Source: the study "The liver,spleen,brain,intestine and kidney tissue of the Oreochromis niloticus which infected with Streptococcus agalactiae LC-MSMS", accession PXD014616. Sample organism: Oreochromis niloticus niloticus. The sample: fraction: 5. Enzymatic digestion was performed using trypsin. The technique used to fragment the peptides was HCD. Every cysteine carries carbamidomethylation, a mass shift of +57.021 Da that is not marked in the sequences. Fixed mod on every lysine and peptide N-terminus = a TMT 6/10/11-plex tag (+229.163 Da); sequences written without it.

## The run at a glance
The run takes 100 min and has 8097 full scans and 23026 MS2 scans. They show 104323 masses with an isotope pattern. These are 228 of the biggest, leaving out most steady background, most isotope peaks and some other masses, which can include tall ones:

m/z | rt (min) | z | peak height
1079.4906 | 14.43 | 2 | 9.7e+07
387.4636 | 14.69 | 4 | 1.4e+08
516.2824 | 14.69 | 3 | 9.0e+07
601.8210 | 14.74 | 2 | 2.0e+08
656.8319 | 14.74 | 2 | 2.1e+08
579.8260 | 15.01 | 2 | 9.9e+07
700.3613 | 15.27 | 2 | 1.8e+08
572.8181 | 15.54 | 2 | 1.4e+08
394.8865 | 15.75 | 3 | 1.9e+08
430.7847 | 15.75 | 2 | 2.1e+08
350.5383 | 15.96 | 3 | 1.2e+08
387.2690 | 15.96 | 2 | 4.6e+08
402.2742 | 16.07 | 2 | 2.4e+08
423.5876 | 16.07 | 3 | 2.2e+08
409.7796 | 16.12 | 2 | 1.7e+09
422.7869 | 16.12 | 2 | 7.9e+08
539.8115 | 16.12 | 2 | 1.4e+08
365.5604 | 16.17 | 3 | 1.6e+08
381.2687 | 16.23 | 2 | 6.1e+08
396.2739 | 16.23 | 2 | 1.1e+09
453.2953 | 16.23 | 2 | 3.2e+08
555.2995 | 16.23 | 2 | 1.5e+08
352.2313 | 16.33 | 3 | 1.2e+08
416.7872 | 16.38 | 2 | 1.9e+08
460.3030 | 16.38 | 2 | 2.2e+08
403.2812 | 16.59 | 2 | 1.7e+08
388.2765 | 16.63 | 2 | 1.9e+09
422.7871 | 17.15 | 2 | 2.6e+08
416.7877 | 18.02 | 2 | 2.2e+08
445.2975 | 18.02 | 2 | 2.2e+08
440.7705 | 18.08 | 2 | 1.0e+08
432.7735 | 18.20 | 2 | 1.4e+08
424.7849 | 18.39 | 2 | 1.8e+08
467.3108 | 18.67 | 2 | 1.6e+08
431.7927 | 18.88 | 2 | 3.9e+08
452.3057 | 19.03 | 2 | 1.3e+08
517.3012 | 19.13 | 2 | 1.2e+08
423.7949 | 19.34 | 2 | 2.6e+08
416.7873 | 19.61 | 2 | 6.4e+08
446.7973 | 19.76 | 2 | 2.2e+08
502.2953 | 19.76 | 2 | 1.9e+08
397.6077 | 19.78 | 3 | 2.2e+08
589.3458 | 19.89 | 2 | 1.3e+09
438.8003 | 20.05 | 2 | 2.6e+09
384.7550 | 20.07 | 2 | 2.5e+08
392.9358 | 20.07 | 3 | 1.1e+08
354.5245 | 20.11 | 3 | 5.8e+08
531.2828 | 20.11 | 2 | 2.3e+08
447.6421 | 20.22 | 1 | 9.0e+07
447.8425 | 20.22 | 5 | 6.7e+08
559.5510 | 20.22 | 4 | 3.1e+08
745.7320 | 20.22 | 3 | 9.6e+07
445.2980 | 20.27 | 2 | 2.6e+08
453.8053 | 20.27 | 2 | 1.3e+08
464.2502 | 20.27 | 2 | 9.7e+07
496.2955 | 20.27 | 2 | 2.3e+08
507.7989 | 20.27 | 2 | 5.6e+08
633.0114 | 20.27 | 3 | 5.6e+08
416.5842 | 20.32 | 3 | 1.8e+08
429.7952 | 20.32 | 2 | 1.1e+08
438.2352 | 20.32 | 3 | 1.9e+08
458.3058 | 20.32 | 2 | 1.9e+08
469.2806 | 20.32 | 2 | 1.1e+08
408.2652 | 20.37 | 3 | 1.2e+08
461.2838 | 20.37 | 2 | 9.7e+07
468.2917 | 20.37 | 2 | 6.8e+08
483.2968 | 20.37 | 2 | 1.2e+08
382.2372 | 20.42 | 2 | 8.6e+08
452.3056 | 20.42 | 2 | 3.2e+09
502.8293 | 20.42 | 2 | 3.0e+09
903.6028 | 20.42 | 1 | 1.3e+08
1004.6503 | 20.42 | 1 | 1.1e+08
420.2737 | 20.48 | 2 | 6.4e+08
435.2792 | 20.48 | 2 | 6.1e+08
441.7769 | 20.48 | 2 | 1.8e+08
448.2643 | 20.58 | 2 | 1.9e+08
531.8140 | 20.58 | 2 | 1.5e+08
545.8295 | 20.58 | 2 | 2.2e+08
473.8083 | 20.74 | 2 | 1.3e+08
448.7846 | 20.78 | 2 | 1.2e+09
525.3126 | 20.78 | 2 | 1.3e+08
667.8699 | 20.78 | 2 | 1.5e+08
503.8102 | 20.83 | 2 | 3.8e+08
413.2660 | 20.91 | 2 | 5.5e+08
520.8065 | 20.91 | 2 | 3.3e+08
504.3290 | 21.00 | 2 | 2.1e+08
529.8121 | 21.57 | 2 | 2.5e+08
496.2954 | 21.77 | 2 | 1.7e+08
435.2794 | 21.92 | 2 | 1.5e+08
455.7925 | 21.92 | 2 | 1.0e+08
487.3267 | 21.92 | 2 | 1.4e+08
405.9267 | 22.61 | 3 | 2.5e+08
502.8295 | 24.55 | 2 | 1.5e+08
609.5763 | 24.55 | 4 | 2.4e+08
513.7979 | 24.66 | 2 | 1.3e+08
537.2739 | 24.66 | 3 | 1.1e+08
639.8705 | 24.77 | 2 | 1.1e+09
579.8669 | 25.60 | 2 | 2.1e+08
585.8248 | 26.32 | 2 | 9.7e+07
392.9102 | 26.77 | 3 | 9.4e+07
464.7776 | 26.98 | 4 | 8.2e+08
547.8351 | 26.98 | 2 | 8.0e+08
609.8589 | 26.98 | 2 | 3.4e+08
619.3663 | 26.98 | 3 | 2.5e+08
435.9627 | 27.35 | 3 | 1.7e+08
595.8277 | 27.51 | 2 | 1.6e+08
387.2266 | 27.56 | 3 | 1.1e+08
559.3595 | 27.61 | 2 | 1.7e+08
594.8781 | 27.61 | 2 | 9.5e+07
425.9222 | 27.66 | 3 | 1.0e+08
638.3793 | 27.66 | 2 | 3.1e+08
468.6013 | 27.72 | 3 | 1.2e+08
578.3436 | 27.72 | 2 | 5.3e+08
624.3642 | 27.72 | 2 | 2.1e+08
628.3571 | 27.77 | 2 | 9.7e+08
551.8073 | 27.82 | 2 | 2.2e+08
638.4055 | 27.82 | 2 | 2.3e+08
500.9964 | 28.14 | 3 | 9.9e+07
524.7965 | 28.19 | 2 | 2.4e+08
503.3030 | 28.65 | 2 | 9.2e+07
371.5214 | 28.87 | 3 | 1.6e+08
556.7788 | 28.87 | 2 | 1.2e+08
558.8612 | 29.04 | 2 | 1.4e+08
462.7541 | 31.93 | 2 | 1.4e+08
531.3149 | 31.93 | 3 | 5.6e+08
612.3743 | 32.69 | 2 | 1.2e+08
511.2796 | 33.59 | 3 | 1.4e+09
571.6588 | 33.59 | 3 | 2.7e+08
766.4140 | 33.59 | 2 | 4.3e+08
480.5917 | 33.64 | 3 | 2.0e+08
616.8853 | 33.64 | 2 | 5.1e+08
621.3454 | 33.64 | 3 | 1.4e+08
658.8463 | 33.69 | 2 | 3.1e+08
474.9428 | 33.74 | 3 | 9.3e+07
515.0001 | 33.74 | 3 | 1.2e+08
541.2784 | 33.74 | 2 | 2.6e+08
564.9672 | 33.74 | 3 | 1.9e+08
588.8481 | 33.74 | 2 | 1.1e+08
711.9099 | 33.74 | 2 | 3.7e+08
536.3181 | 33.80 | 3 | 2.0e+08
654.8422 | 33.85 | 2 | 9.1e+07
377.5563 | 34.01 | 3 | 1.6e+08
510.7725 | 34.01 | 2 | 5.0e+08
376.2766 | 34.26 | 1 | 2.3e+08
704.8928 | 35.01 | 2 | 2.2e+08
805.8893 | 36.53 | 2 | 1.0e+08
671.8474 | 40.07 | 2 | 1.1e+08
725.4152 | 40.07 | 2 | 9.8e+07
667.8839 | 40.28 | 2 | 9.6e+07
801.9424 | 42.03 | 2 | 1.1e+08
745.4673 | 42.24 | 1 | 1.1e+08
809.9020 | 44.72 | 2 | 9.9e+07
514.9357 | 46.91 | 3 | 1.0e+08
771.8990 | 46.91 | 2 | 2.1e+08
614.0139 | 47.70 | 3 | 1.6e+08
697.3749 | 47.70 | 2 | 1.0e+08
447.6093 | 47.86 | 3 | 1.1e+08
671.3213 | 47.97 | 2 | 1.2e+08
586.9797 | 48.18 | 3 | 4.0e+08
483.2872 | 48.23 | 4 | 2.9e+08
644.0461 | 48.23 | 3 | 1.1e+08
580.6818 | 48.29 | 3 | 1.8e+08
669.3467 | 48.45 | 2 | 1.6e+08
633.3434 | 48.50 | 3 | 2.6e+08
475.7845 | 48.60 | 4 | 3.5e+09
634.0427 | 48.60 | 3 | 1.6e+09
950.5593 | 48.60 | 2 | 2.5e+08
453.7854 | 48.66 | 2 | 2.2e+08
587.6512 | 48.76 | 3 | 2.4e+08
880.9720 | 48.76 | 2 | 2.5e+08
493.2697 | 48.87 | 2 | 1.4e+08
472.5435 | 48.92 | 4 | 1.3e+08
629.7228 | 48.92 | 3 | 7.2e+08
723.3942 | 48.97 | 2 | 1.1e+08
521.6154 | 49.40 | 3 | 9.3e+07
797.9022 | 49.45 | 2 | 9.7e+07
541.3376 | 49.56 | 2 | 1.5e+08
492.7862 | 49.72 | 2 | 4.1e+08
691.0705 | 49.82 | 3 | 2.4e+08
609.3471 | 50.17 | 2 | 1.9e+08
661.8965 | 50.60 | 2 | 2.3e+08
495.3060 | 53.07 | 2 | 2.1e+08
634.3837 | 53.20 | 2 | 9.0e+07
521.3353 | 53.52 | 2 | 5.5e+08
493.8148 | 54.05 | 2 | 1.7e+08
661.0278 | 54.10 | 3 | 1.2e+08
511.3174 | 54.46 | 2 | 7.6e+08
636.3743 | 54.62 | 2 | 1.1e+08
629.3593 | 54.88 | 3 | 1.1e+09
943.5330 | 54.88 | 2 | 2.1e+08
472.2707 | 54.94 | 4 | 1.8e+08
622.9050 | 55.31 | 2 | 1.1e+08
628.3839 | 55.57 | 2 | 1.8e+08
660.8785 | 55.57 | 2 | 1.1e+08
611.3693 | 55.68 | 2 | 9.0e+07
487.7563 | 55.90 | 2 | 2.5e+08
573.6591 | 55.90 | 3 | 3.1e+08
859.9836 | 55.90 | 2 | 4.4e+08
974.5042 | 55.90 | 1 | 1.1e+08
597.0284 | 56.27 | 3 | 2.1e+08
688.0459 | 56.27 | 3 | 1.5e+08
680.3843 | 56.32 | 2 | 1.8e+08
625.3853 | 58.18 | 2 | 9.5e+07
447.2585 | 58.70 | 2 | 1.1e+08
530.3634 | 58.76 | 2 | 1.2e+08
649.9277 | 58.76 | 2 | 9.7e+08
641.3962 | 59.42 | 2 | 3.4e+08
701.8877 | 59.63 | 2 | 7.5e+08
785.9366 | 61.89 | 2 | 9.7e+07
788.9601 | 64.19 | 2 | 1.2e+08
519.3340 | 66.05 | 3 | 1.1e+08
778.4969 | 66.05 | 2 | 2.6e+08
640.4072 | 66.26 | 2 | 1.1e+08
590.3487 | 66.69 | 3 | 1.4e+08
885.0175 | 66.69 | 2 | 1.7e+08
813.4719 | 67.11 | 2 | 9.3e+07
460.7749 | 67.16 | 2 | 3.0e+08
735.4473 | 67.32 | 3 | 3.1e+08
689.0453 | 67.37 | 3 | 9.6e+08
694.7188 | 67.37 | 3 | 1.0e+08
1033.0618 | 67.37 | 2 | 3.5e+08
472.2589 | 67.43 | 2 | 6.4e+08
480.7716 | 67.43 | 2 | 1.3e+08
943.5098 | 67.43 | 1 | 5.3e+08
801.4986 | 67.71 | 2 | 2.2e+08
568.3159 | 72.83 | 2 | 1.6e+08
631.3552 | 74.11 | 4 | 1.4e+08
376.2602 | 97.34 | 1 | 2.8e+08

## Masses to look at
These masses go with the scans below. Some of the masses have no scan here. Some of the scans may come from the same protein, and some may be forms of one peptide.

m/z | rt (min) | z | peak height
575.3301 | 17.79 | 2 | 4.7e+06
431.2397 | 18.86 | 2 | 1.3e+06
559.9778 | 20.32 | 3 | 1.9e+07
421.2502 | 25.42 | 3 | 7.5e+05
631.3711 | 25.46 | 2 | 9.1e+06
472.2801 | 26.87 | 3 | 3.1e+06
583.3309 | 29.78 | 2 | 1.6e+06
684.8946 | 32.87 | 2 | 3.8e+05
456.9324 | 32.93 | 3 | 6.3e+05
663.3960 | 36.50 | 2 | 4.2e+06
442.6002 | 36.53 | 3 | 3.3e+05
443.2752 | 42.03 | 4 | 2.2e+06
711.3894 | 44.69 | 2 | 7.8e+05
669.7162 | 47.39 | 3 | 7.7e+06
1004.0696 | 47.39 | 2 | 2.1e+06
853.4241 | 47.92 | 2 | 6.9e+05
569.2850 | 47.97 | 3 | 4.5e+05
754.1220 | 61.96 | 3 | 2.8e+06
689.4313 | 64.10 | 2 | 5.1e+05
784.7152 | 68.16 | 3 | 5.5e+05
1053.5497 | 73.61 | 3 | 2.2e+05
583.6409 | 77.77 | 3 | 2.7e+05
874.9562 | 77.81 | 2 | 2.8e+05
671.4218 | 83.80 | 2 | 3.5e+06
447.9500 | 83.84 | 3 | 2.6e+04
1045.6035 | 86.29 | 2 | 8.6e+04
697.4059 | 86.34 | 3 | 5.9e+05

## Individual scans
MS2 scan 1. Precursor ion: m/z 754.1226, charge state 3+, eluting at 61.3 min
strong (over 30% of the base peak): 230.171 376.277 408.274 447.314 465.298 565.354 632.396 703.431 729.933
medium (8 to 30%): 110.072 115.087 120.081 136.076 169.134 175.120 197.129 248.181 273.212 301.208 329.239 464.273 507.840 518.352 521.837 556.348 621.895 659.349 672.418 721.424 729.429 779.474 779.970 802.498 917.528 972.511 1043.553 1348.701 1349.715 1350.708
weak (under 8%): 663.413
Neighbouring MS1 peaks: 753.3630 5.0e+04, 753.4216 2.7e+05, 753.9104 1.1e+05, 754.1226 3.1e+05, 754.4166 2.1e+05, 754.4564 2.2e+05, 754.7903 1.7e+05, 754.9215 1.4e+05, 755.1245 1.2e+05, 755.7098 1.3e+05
Identified fragments: 376.277 y1; 447.314 y2; 518.352 y3; 632.396 y4; 703.431 y5; 802.498 y6; 917.528 y7; 408.274 b3^2+; 465.298 b4^2+; 521.837 b5^2+; 565.354 b6^2+; 621.895 b7^2+; 672.418 b8^2+; 729.933 b9^2+; 779.474 b10^2+; 556.348 b6-H2O^2+; 663.413 b8-H2O^2+; 721.424 b9-NH3^2+; 230.171 cleaved tag; 779.970 b10^2+ iso1
Suggested sequence: KIDNISLTDVANAAK - almost certain

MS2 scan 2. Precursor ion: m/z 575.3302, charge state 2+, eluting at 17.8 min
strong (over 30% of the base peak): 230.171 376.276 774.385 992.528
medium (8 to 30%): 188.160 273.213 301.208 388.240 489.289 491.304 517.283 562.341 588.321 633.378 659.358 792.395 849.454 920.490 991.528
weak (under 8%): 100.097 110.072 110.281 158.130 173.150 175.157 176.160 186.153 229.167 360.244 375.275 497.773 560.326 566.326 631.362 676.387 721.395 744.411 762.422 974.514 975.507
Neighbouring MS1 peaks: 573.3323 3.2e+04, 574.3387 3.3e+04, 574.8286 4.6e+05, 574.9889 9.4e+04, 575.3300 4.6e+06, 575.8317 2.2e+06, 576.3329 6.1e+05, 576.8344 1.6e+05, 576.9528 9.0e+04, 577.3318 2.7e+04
Identified fragments: 376.276 y1; 491.304 y2; 562.341 y3; 633.378 y4; 762.422 y5; 849.454 y6; 301.208 b1; 388.240 b2; 517.283 b3; 588.321 b4; 659.358 b5; 774.385 b6; 744.411 y5-H2O; 273.213 a1; 360.244 a2; 489.289 a3; 560.326 a4; 631.362 a5; 566.326 parent-H2O^2+; 230.171 cleaved tag
Suggested sequence: ASEAADK - almost certain

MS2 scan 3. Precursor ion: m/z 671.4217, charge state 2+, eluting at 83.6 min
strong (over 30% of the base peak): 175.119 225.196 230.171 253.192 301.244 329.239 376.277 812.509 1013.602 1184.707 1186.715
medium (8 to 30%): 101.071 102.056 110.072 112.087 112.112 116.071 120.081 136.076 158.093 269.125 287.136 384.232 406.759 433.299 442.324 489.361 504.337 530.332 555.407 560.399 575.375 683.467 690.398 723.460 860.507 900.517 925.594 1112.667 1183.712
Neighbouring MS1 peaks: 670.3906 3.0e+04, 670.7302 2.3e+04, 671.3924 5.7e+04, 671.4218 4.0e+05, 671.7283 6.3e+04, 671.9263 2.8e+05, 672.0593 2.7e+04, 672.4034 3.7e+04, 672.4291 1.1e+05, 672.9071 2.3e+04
Identified fragments: 175.119 y1; 530.332 y4; 900.517 y7; 1013.602 y8; 329.239 b1; 442.324 b2; 555.407 b3; 683.467 b4; 812.509 b5; 925.594 b6; 158.093 y1-NH3; 287.136 y2-NH3; 301.244 a1; 101.071 immonium Q; 102.056 immonium E; 112.087 immonium R-NH3; 230.171 cleaved tag
Suggested sequence: VLLQELLER - almost certain

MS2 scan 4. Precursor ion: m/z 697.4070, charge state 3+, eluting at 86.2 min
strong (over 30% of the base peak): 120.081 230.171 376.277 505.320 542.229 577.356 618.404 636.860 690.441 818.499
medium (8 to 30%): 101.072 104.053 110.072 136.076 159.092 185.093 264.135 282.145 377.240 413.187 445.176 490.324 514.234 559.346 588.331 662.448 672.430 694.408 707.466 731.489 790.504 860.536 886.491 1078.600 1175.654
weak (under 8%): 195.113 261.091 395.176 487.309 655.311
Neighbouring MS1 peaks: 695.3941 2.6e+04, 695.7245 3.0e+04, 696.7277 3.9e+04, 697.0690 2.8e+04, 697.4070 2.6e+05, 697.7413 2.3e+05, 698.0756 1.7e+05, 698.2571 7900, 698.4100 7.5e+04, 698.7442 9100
Identified fragments: 376.277 y1; 505.320 y2; 618.404 y3; 731.489 y4; 860.536 y5; 1078.600 y7; 1175.654 y8; 588.331 y8^2+; 636.860 y9^2+; 377.240 b1; 490.324 b2; 577.356 b3; 690.441 b4; 818.499 b5; 487.309 y2-H2O; 559.346 b3-H2O; 672.430 b4-H2O; 662.448 a4; 790.504 a5; 185.093 int. PS; 195.113 int. PP; 261.091 int. ME; 264.135 int. PPS-H2O; 282.145 int. PPS; 413.187 int. PPSM; 445.176 int. PSME; 542.229 int. PPSME; 655.311 int. PPSMEI; 101.072 immonium Q; 104.053 immonium M; 120.081 immonium F; 230.171 cleaved tag
Suggested sequence: FISIQPPSMEILEK - almost certain

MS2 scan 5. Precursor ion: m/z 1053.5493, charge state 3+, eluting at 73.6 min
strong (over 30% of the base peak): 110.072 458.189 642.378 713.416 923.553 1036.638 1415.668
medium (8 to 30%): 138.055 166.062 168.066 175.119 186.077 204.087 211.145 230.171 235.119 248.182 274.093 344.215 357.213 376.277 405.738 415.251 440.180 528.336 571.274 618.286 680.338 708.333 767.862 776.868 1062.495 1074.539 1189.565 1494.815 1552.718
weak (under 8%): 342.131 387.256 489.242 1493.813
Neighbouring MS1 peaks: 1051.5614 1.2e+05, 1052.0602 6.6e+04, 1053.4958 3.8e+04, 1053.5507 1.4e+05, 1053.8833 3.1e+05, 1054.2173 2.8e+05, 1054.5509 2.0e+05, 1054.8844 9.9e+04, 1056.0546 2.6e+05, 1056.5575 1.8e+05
Identified fragments: 175.119 y1; 489.242 y4; 618.286 y5; 1074.539 y9; 1189.565 y10; 1415.668 y12; 708.333 y12^2+; 1552.718 y13; 776.868 y13^2+; 344.215 b1; 415.251 b2; 528.336 b3; 642.378 b4; 713.416 b5; 923.553 b7; 1036.638 b8; 1493.813 b13; 767.862 y13-H2O^2+; 387.256 a2; 211.145 int. PL; 235.119 int. HP; 342.131 int. PED; 458.189 int. PSGTD; 571.274 int. PSGTDI; 110.072 immonium H; 230.171 cleaved tag; 1494.815 b13 iso1
Suggested sequence: NAINAPLLPSGTDIHPEDTLLEENAER - almost certain

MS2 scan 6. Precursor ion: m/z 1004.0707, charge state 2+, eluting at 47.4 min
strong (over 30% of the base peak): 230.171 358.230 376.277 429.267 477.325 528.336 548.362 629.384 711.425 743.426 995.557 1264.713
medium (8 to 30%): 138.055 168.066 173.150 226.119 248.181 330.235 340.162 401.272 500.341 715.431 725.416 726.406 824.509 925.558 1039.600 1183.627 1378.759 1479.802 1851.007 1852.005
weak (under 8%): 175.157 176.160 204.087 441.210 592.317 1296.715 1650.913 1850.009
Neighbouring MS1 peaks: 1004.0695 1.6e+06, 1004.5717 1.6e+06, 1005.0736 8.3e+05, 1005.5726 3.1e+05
Identified fragments: 376.277 y1; 477.325 y2; 548.362 y3; 711.425 y4; 824.509 y5; 925.558 y6; 1039.600 y7; 1264.713 y9; 1378.759 y10; 1479.802 y11; 358.230 b1; 429.267 b2; 528.336 b3; 629.384 b4; 743.426 b5; 1183.627 b9; 1296.715 b10; 725.416 b5-H2O; 726.406 b5-NH3; 330.235 a1; 401.272 a2; 500.341 a3; 715.431 a5; 995.557 parent-NH3^2+; 226.119 int. PQ; 340.162 int. NPQ; 441.210 int. TNPQ; 230.171 cleaved tag
Suggested sequence: QAVTNPQNTLYATK - almost certain

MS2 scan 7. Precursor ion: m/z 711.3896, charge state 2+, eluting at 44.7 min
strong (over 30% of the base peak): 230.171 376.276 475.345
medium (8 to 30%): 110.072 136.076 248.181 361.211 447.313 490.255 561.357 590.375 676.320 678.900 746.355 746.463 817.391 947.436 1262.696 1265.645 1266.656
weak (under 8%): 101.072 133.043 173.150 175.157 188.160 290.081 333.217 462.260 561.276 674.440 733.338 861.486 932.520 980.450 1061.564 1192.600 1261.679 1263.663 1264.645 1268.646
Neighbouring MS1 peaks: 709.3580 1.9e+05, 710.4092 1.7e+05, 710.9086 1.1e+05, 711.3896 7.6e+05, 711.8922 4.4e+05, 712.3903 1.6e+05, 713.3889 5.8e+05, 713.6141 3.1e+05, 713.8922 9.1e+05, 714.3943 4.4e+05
Identified fragments: 376.276 y1; 475.345 y2; 590.375 y3; 746.463 y5; 861.486 y6; 932.520 y7; 1061.564 y8; 361.211 b1; 490.255 b2; 676.320 b4; 733.338 b5; 947.436 b7; 333.217 a1; 462.260 a2; 230.171 cleaved tag
Suggested sequence: MEADGVDVK - almost certain

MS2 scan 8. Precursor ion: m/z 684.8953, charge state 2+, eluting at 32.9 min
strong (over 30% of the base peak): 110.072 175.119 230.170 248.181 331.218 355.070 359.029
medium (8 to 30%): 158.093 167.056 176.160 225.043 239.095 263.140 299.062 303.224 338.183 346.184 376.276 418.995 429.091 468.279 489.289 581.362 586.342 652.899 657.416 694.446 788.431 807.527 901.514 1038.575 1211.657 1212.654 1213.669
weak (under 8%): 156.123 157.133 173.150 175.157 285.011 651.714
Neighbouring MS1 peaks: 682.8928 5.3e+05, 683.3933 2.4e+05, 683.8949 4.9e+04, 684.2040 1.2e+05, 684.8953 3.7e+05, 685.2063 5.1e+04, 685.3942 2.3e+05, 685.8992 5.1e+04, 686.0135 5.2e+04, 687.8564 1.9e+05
Identified fragments: 175.119 y1; 346.184 y3; 788.431 y7; 901.514 y8; 1038.575 y9; 331.218 b1; 468.279 b2; 581.362 b3; 694.446 b4; 807.527 b5; 158.093 y1-NH3; 303.224 a1; 110.072 immonium H; 230.170 cleaved tag
Suggested sequence: THLLLSEGNR - almost certain

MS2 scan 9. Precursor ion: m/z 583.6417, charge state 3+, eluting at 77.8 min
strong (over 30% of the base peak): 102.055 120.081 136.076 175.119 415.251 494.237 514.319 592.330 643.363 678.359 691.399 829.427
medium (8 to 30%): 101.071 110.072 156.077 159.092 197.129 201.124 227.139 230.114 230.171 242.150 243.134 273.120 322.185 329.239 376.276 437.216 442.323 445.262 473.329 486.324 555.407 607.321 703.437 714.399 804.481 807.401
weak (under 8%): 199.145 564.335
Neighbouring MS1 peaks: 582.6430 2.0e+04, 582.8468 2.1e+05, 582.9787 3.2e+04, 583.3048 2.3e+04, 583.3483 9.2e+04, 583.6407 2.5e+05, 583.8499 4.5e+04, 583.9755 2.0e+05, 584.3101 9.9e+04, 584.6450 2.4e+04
Identified fragments: 175.119 y1; 437.216 y3; 494.237 y4; 607.321 y5; 678.359 y6; 807.401 y7; 415.251 b2; 514.319 b3; 643.363 b4; 714.399 b5; 829.427 b6; 273.120 y2-NH3; 486.324 a3; 242.150 int. ALG; 243.134 int. IE; 101.071 immonium Q; 102.055 immonium E; 120.081 immonium F; 230.171 cleaved tag
Suggested sequence: GQVEADIEALGFDR - almost certain

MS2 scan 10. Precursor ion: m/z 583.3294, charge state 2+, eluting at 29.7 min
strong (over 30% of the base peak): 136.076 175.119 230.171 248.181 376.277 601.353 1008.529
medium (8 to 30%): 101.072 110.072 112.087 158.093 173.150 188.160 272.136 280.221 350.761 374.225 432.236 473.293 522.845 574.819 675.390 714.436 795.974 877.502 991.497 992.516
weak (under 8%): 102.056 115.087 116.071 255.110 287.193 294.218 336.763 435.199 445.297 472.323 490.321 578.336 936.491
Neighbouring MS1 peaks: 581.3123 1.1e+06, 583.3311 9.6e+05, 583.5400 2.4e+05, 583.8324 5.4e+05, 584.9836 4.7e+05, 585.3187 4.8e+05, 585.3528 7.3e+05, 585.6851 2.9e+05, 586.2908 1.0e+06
Identified fragments: 175.119 y1; 287.193 b1; 374.225 b2; 473.293 b3; 601.353 b4; 714.436 b5; 877.502 b6; 158.093 y1-NH3; 272.136 y2-NH3; 435.199 y3-NH3; 445.297 a3; 574.819 parent-NH3^2+; 101.072 immonium Q; 112.087 immonium R-NH3; 136.076 immonium Y; 230.171 cleaved tag
Suggested sequence: GSVQIYNR - almost certain

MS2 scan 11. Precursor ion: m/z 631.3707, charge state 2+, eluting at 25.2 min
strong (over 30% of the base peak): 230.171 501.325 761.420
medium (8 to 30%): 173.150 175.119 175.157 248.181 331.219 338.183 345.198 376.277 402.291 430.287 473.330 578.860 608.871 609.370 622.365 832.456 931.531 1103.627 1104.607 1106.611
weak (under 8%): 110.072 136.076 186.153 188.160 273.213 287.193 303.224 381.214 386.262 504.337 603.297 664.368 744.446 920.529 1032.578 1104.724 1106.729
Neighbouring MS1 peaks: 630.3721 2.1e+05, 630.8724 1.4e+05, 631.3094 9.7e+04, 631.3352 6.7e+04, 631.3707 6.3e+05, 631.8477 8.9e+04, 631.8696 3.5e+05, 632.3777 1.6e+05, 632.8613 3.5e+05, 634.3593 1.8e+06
Identified fragments: 376.277 y1; 504.337 y2; 664.368 y3; 761.420 y4; 381.214 y4^2+; 832.456 y5; 931.531 y6; 331.219 b1; 430.287 b2; 501.325 b3; 303.224 a1; 402.291 a2; 473.330 a3; 622.365 parent-H2O^2+; 230.171 cleaved tag
Suggested sequence: TVAPCQK - almost certain

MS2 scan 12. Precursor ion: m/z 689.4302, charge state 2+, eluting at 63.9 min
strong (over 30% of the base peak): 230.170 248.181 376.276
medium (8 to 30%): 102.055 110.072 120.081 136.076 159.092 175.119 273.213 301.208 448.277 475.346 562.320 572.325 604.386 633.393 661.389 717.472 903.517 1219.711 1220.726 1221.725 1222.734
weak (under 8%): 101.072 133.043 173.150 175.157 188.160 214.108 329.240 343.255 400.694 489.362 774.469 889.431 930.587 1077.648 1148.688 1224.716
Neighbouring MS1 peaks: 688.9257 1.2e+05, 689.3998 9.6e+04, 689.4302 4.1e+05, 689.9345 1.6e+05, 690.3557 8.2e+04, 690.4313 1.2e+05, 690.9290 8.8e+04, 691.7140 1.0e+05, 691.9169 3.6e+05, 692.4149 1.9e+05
Identified fragments: 376.276 y1; 475.346 y2; 604.386 y3; 717.472 y4; 930.587 y7; 1077.648 y8; 301.208 b1; 448.277 b2; 562.320 b4; 661.389 b5; 774.469 b6; 903.517 b7; 273.213 a1; 633.393 a5; 102.055 immonium E; 120.081 immonium F; 230.170 cleaved tag
Suggested sequence: AFGGVLEVK - almost certain

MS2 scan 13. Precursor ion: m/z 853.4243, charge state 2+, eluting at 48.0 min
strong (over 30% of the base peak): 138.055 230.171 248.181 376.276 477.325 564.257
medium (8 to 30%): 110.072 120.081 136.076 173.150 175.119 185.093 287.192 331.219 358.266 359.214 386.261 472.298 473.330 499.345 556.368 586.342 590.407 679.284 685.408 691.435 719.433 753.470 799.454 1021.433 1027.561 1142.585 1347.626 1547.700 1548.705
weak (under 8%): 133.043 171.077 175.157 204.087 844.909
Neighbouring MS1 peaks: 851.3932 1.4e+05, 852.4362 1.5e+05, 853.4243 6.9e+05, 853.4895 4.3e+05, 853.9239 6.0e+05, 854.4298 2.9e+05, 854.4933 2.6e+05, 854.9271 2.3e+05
Identified fragments: 175.119 y1; 564.257 y4; 679.284 y5; 1021.433 y8; 1347.626 y11; 359.214 b1; 472.298 b2; 586.342 b3; 685.408 b4; 799.454 b5; 1027.561 b7; 1142.585 b8; 331.219 a1; 844.909 parent-NH3^2+; 133.043 immonium C(cam); 230.171 cleaved tag
Suggested sequence: ELNVNIDDTCQR - almost certain

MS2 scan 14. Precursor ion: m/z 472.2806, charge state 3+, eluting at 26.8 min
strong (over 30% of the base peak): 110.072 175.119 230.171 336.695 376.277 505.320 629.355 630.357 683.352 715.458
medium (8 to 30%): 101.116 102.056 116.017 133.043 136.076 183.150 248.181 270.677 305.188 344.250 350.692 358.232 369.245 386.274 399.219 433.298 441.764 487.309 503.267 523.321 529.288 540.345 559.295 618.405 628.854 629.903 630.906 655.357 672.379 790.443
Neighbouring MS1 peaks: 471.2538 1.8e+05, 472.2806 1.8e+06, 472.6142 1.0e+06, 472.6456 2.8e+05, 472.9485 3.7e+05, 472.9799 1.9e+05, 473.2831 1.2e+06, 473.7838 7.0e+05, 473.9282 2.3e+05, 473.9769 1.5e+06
Identified fragments: 376.277 y1; 505.320 y2; 618.405 y3; 715.458 y4; 358.232 y4^2+; 386.274 b1; 540.345 b3; 270.677 b3^2+; 350.692 b4^2+; 399.219 b5^2+; 487.309 y2-H2O; 523.321 b3-NH3; 683.352 b4-NH3; 102.056 immonium E; 133.043 immonium C(cam); 230.171 cleaved tag
Suggested sequence: RPGCPLEK - almost certain

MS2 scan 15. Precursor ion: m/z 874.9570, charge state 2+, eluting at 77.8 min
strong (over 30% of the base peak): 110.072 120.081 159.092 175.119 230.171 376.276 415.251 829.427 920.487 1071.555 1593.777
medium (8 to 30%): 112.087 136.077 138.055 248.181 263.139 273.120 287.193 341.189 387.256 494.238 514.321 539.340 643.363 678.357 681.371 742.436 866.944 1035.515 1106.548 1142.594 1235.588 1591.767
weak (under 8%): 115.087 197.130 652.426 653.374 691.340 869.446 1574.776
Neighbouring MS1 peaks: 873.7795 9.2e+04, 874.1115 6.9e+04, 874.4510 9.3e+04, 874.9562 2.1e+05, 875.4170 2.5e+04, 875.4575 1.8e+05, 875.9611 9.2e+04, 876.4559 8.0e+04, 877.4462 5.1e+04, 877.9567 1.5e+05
Same neutral mass as scan 9, at another charge and at about the same time. Recurring here: scan 9's b2, b3, b4, b6, y1, y4 and y6.
Identified fragments: 175.119 y1; 494.238 y4; 678.357 y6; 920.487 y8; 1035.515 y9; 1106.548 y10; 1235.588 y11; 287.193 b1; 415.251 b2; 514.321 b3; 643.363 b4; 829.427 b6; 1071.555 b8; 1142.594 b9; 273.120 y2-NH3; 387.256 a2; 112.087 immonium R-NH3; 120.081 immonium F; 230.171 cleaved tag
Suggested sequence: GQVEADIEALGFDR - almost certain

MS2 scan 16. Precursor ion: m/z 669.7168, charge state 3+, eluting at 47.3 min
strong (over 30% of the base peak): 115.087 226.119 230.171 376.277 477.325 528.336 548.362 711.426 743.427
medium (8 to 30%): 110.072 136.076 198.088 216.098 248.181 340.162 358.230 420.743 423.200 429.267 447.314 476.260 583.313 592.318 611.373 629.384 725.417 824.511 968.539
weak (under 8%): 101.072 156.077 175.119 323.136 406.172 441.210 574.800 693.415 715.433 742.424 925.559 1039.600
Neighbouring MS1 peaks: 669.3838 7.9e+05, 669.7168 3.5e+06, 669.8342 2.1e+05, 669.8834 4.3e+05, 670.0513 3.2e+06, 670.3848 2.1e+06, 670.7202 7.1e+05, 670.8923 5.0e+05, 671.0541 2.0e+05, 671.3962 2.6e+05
The same neutral mass as scan 6, at another charge and at about the same time. Recurring here: scan 6's b5, y1, y2, y3, y4, y5, y6 and y7.
Identified fragments: 376.277 y1; 477.325 y2; 548.362 y3; 711.426 y4; 824.511 y5; 925.559 y6; 1039.600 y7; 358.230 b1; 429.267 b2; 528.336 b3; 629.384 b4; 743.427 b5; 968.539 b7; 693.415 y4-H2O; 611.373 b4-H2O; 725.417 b5-H2O; 715.433 a5; 198.088 int. TN-H2O; 216.098 int. TN; 226.119 int. PQ; 340.162 int. NPQ; 441.210 int. TNPQ; 101.072 immonium Q; 136.076 immonium Y; 230.171 cleaved tag
Suggested sequence: QAVTNPQNTLYATK - almost certain

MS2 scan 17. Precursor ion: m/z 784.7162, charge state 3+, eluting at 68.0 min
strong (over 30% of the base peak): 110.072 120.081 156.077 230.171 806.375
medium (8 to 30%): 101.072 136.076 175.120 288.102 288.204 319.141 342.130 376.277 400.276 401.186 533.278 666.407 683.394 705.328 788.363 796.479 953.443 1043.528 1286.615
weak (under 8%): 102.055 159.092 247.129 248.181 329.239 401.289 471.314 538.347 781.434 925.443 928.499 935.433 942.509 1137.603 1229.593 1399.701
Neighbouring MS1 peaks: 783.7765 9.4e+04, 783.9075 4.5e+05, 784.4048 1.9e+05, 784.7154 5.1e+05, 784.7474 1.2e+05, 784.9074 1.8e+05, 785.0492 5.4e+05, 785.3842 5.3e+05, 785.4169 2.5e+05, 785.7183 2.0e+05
Identified fragments: 175.120 y1; 288.204 y2; 401.289 y3; 538.347 y4; 666.407 y5; 781.434 y6; 928.499 y7; 1043.528 y8; 1229.593 y10; 1286.615 y11; 1399.701 y12; 533.278 b3; 705.328 b5; 806.375 b6; 953.443 b7; 788.363 b6-H2O; 935.433 b7-H2O; 925.443 a7; 101.072 immonium Q; 102.055 immonium E; 110.072 immonium H; 120.081 immonium F; 230.171 cleaved tag
Suggested sequence: STN(+0.98)GDTFLGGEDFDQHLLR - highly likely

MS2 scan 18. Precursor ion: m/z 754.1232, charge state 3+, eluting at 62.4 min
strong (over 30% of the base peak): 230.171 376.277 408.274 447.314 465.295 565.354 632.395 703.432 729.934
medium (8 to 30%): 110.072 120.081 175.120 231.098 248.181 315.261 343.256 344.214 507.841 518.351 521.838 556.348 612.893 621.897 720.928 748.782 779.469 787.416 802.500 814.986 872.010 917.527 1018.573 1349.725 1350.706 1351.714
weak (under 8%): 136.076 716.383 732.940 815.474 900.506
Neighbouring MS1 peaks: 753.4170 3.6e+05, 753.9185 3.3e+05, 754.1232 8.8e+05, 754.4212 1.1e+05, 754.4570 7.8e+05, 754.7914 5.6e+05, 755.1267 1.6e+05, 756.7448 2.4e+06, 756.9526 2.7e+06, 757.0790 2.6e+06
Same precursor as scan 1. Recurring here: that scan's b10^2+, y1, y2, y3, y4, y5, y6 and y7.
Identified fragments: 376.277 y1; 447.314 y2; 518.351 y3; 632.395 y4; 703.432 y5; 802.500 y6; 917.527 y7; 1018.573 y8; 408.274 b3^2+; 465.295 b4^2+; 521.838 b5^2+; 565.354 b6^2+; 621.897 b7^2+; 729.934 b9^2+; 779.469 b10^2+; 814.986 b11^2+; 872.010 b12^2+; 900.506 y7-NH3; 556.348 b6-H2O^2+; 612.893 b7-H2O^2+; 720.928 b9-H2O^2+; 230.171 cleaved tag
Suggested sequence: KIDNISLTDVANAAK - almost certain

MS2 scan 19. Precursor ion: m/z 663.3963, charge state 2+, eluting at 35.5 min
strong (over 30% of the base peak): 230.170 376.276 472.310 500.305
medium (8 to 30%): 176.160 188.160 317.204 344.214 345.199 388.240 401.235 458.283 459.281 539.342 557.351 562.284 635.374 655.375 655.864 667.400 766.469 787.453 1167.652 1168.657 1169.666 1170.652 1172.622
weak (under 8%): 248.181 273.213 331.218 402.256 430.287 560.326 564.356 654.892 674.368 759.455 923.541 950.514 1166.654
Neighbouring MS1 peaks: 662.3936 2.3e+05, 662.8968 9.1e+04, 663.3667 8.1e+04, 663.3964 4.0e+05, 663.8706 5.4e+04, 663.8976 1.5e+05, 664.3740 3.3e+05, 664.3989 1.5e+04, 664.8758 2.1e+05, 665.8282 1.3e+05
Identified fragments: 376.276 y1; 539.342 y2; 766.469 y4; 317.204 b1; 388.240 b2; 459.281 b3; 560.326 b4; 674.368 b5; 787.453 b6; 950.514 b7; 759.455 a6; 230.170 cleaved tag
Suggested sequence: SAATNIYK - almost certain

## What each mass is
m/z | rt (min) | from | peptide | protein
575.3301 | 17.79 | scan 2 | ASEAADK | REEP5
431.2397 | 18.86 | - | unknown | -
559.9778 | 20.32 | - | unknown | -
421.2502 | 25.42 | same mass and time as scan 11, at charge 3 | TVAPCQK | HSPA9
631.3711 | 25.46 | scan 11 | TVAPCQK | HSPA9
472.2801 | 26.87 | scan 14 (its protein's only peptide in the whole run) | RPGCPLEK | si:ch73-233m11.2 (rests on one peptide)
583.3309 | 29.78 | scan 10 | GSVQIYNR | REEP5
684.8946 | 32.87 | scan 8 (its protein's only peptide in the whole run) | THLLLSEGNR | Tripartite motif-containing protein 16-like (A0A669EDR8) (rests on one peptide)
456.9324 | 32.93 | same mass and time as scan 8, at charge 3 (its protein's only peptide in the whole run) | THLLLSEGNR | Tripartite motif-containing protein 16-like (A0A669EDR8) (rests on one peptide)
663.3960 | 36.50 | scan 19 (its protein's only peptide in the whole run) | SAATNIYK | Protein kinase domain-containing protein (I3JWZ1) (rests on one peptide)
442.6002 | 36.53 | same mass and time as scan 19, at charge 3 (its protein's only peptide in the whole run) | SAATNIYK | Protein kinase domain-containing protein (I3JWZ1) (rests on one peptide)
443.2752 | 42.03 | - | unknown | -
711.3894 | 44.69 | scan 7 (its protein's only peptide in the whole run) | MEADGVDVK | IK cytokine (A0A669BPV3) (rests on one peptide)
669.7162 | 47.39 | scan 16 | QAVTNPQNTLYATK | HSPA9
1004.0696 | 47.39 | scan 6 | QAVTNPQNTLYATK | HSPA9
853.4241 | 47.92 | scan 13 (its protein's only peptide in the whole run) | ELNVNIDDTCQR | DNAJA3 (rests on one peptide)
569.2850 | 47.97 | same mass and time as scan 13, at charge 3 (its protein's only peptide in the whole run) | ELNVNIDDTCQR | DNAJA3 (rests on one peptide)
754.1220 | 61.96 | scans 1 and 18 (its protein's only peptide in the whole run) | KIDNISLTDVANAAK | UQCRC2 (rests on one peptide)
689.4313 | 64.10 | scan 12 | AFGGVLEVK | SEC23B
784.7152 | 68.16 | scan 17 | STN(+0.98)GDTFLGGEDFDQHLLR | HSPA9
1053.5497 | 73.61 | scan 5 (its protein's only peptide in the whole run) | NAINAPLLPSGTDIHPEDTLLEENAER | PARVB (rests on one peptide)
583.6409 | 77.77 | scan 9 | GQVEADIEALGFDR | HTATIP2
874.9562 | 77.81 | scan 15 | GQVEADIEALGFDR | HTATIP2
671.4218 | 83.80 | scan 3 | VLLQELLER | HTATIP2
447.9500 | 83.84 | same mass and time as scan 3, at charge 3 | VLLQELLER | HTATIP2
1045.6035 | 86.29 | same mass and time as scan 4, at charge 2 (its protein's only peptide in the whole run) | FISIQPPSMEILEK | GUK1 (rests on one peptide)
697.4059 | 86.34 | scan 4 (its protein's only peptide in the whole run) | FISIQPPSMEILEK | GUK1 (rests on one peptide)

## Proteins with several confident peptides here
- Scans 2 and 10: 2 peptides of Receptor expression-enhancing protein (REEP5, A0A669EET2). These scans cover residues 135-142 and 166-172 of its 192 residues.
- Scans 3, 9 and 15: 2 peptides of Protein HTATIP2 (HTATIP2, I3JJG7). These scans cover residues 73-81 and 188-201 of its 279 residues.
- Scans 6, 11, 16 and 17: 3 peptides of Stress-70 protein, mitochondrial (HSPA9, I3J8F4). These scans cover residues 108-121, 266-284 and 362-368 of its 678 residues.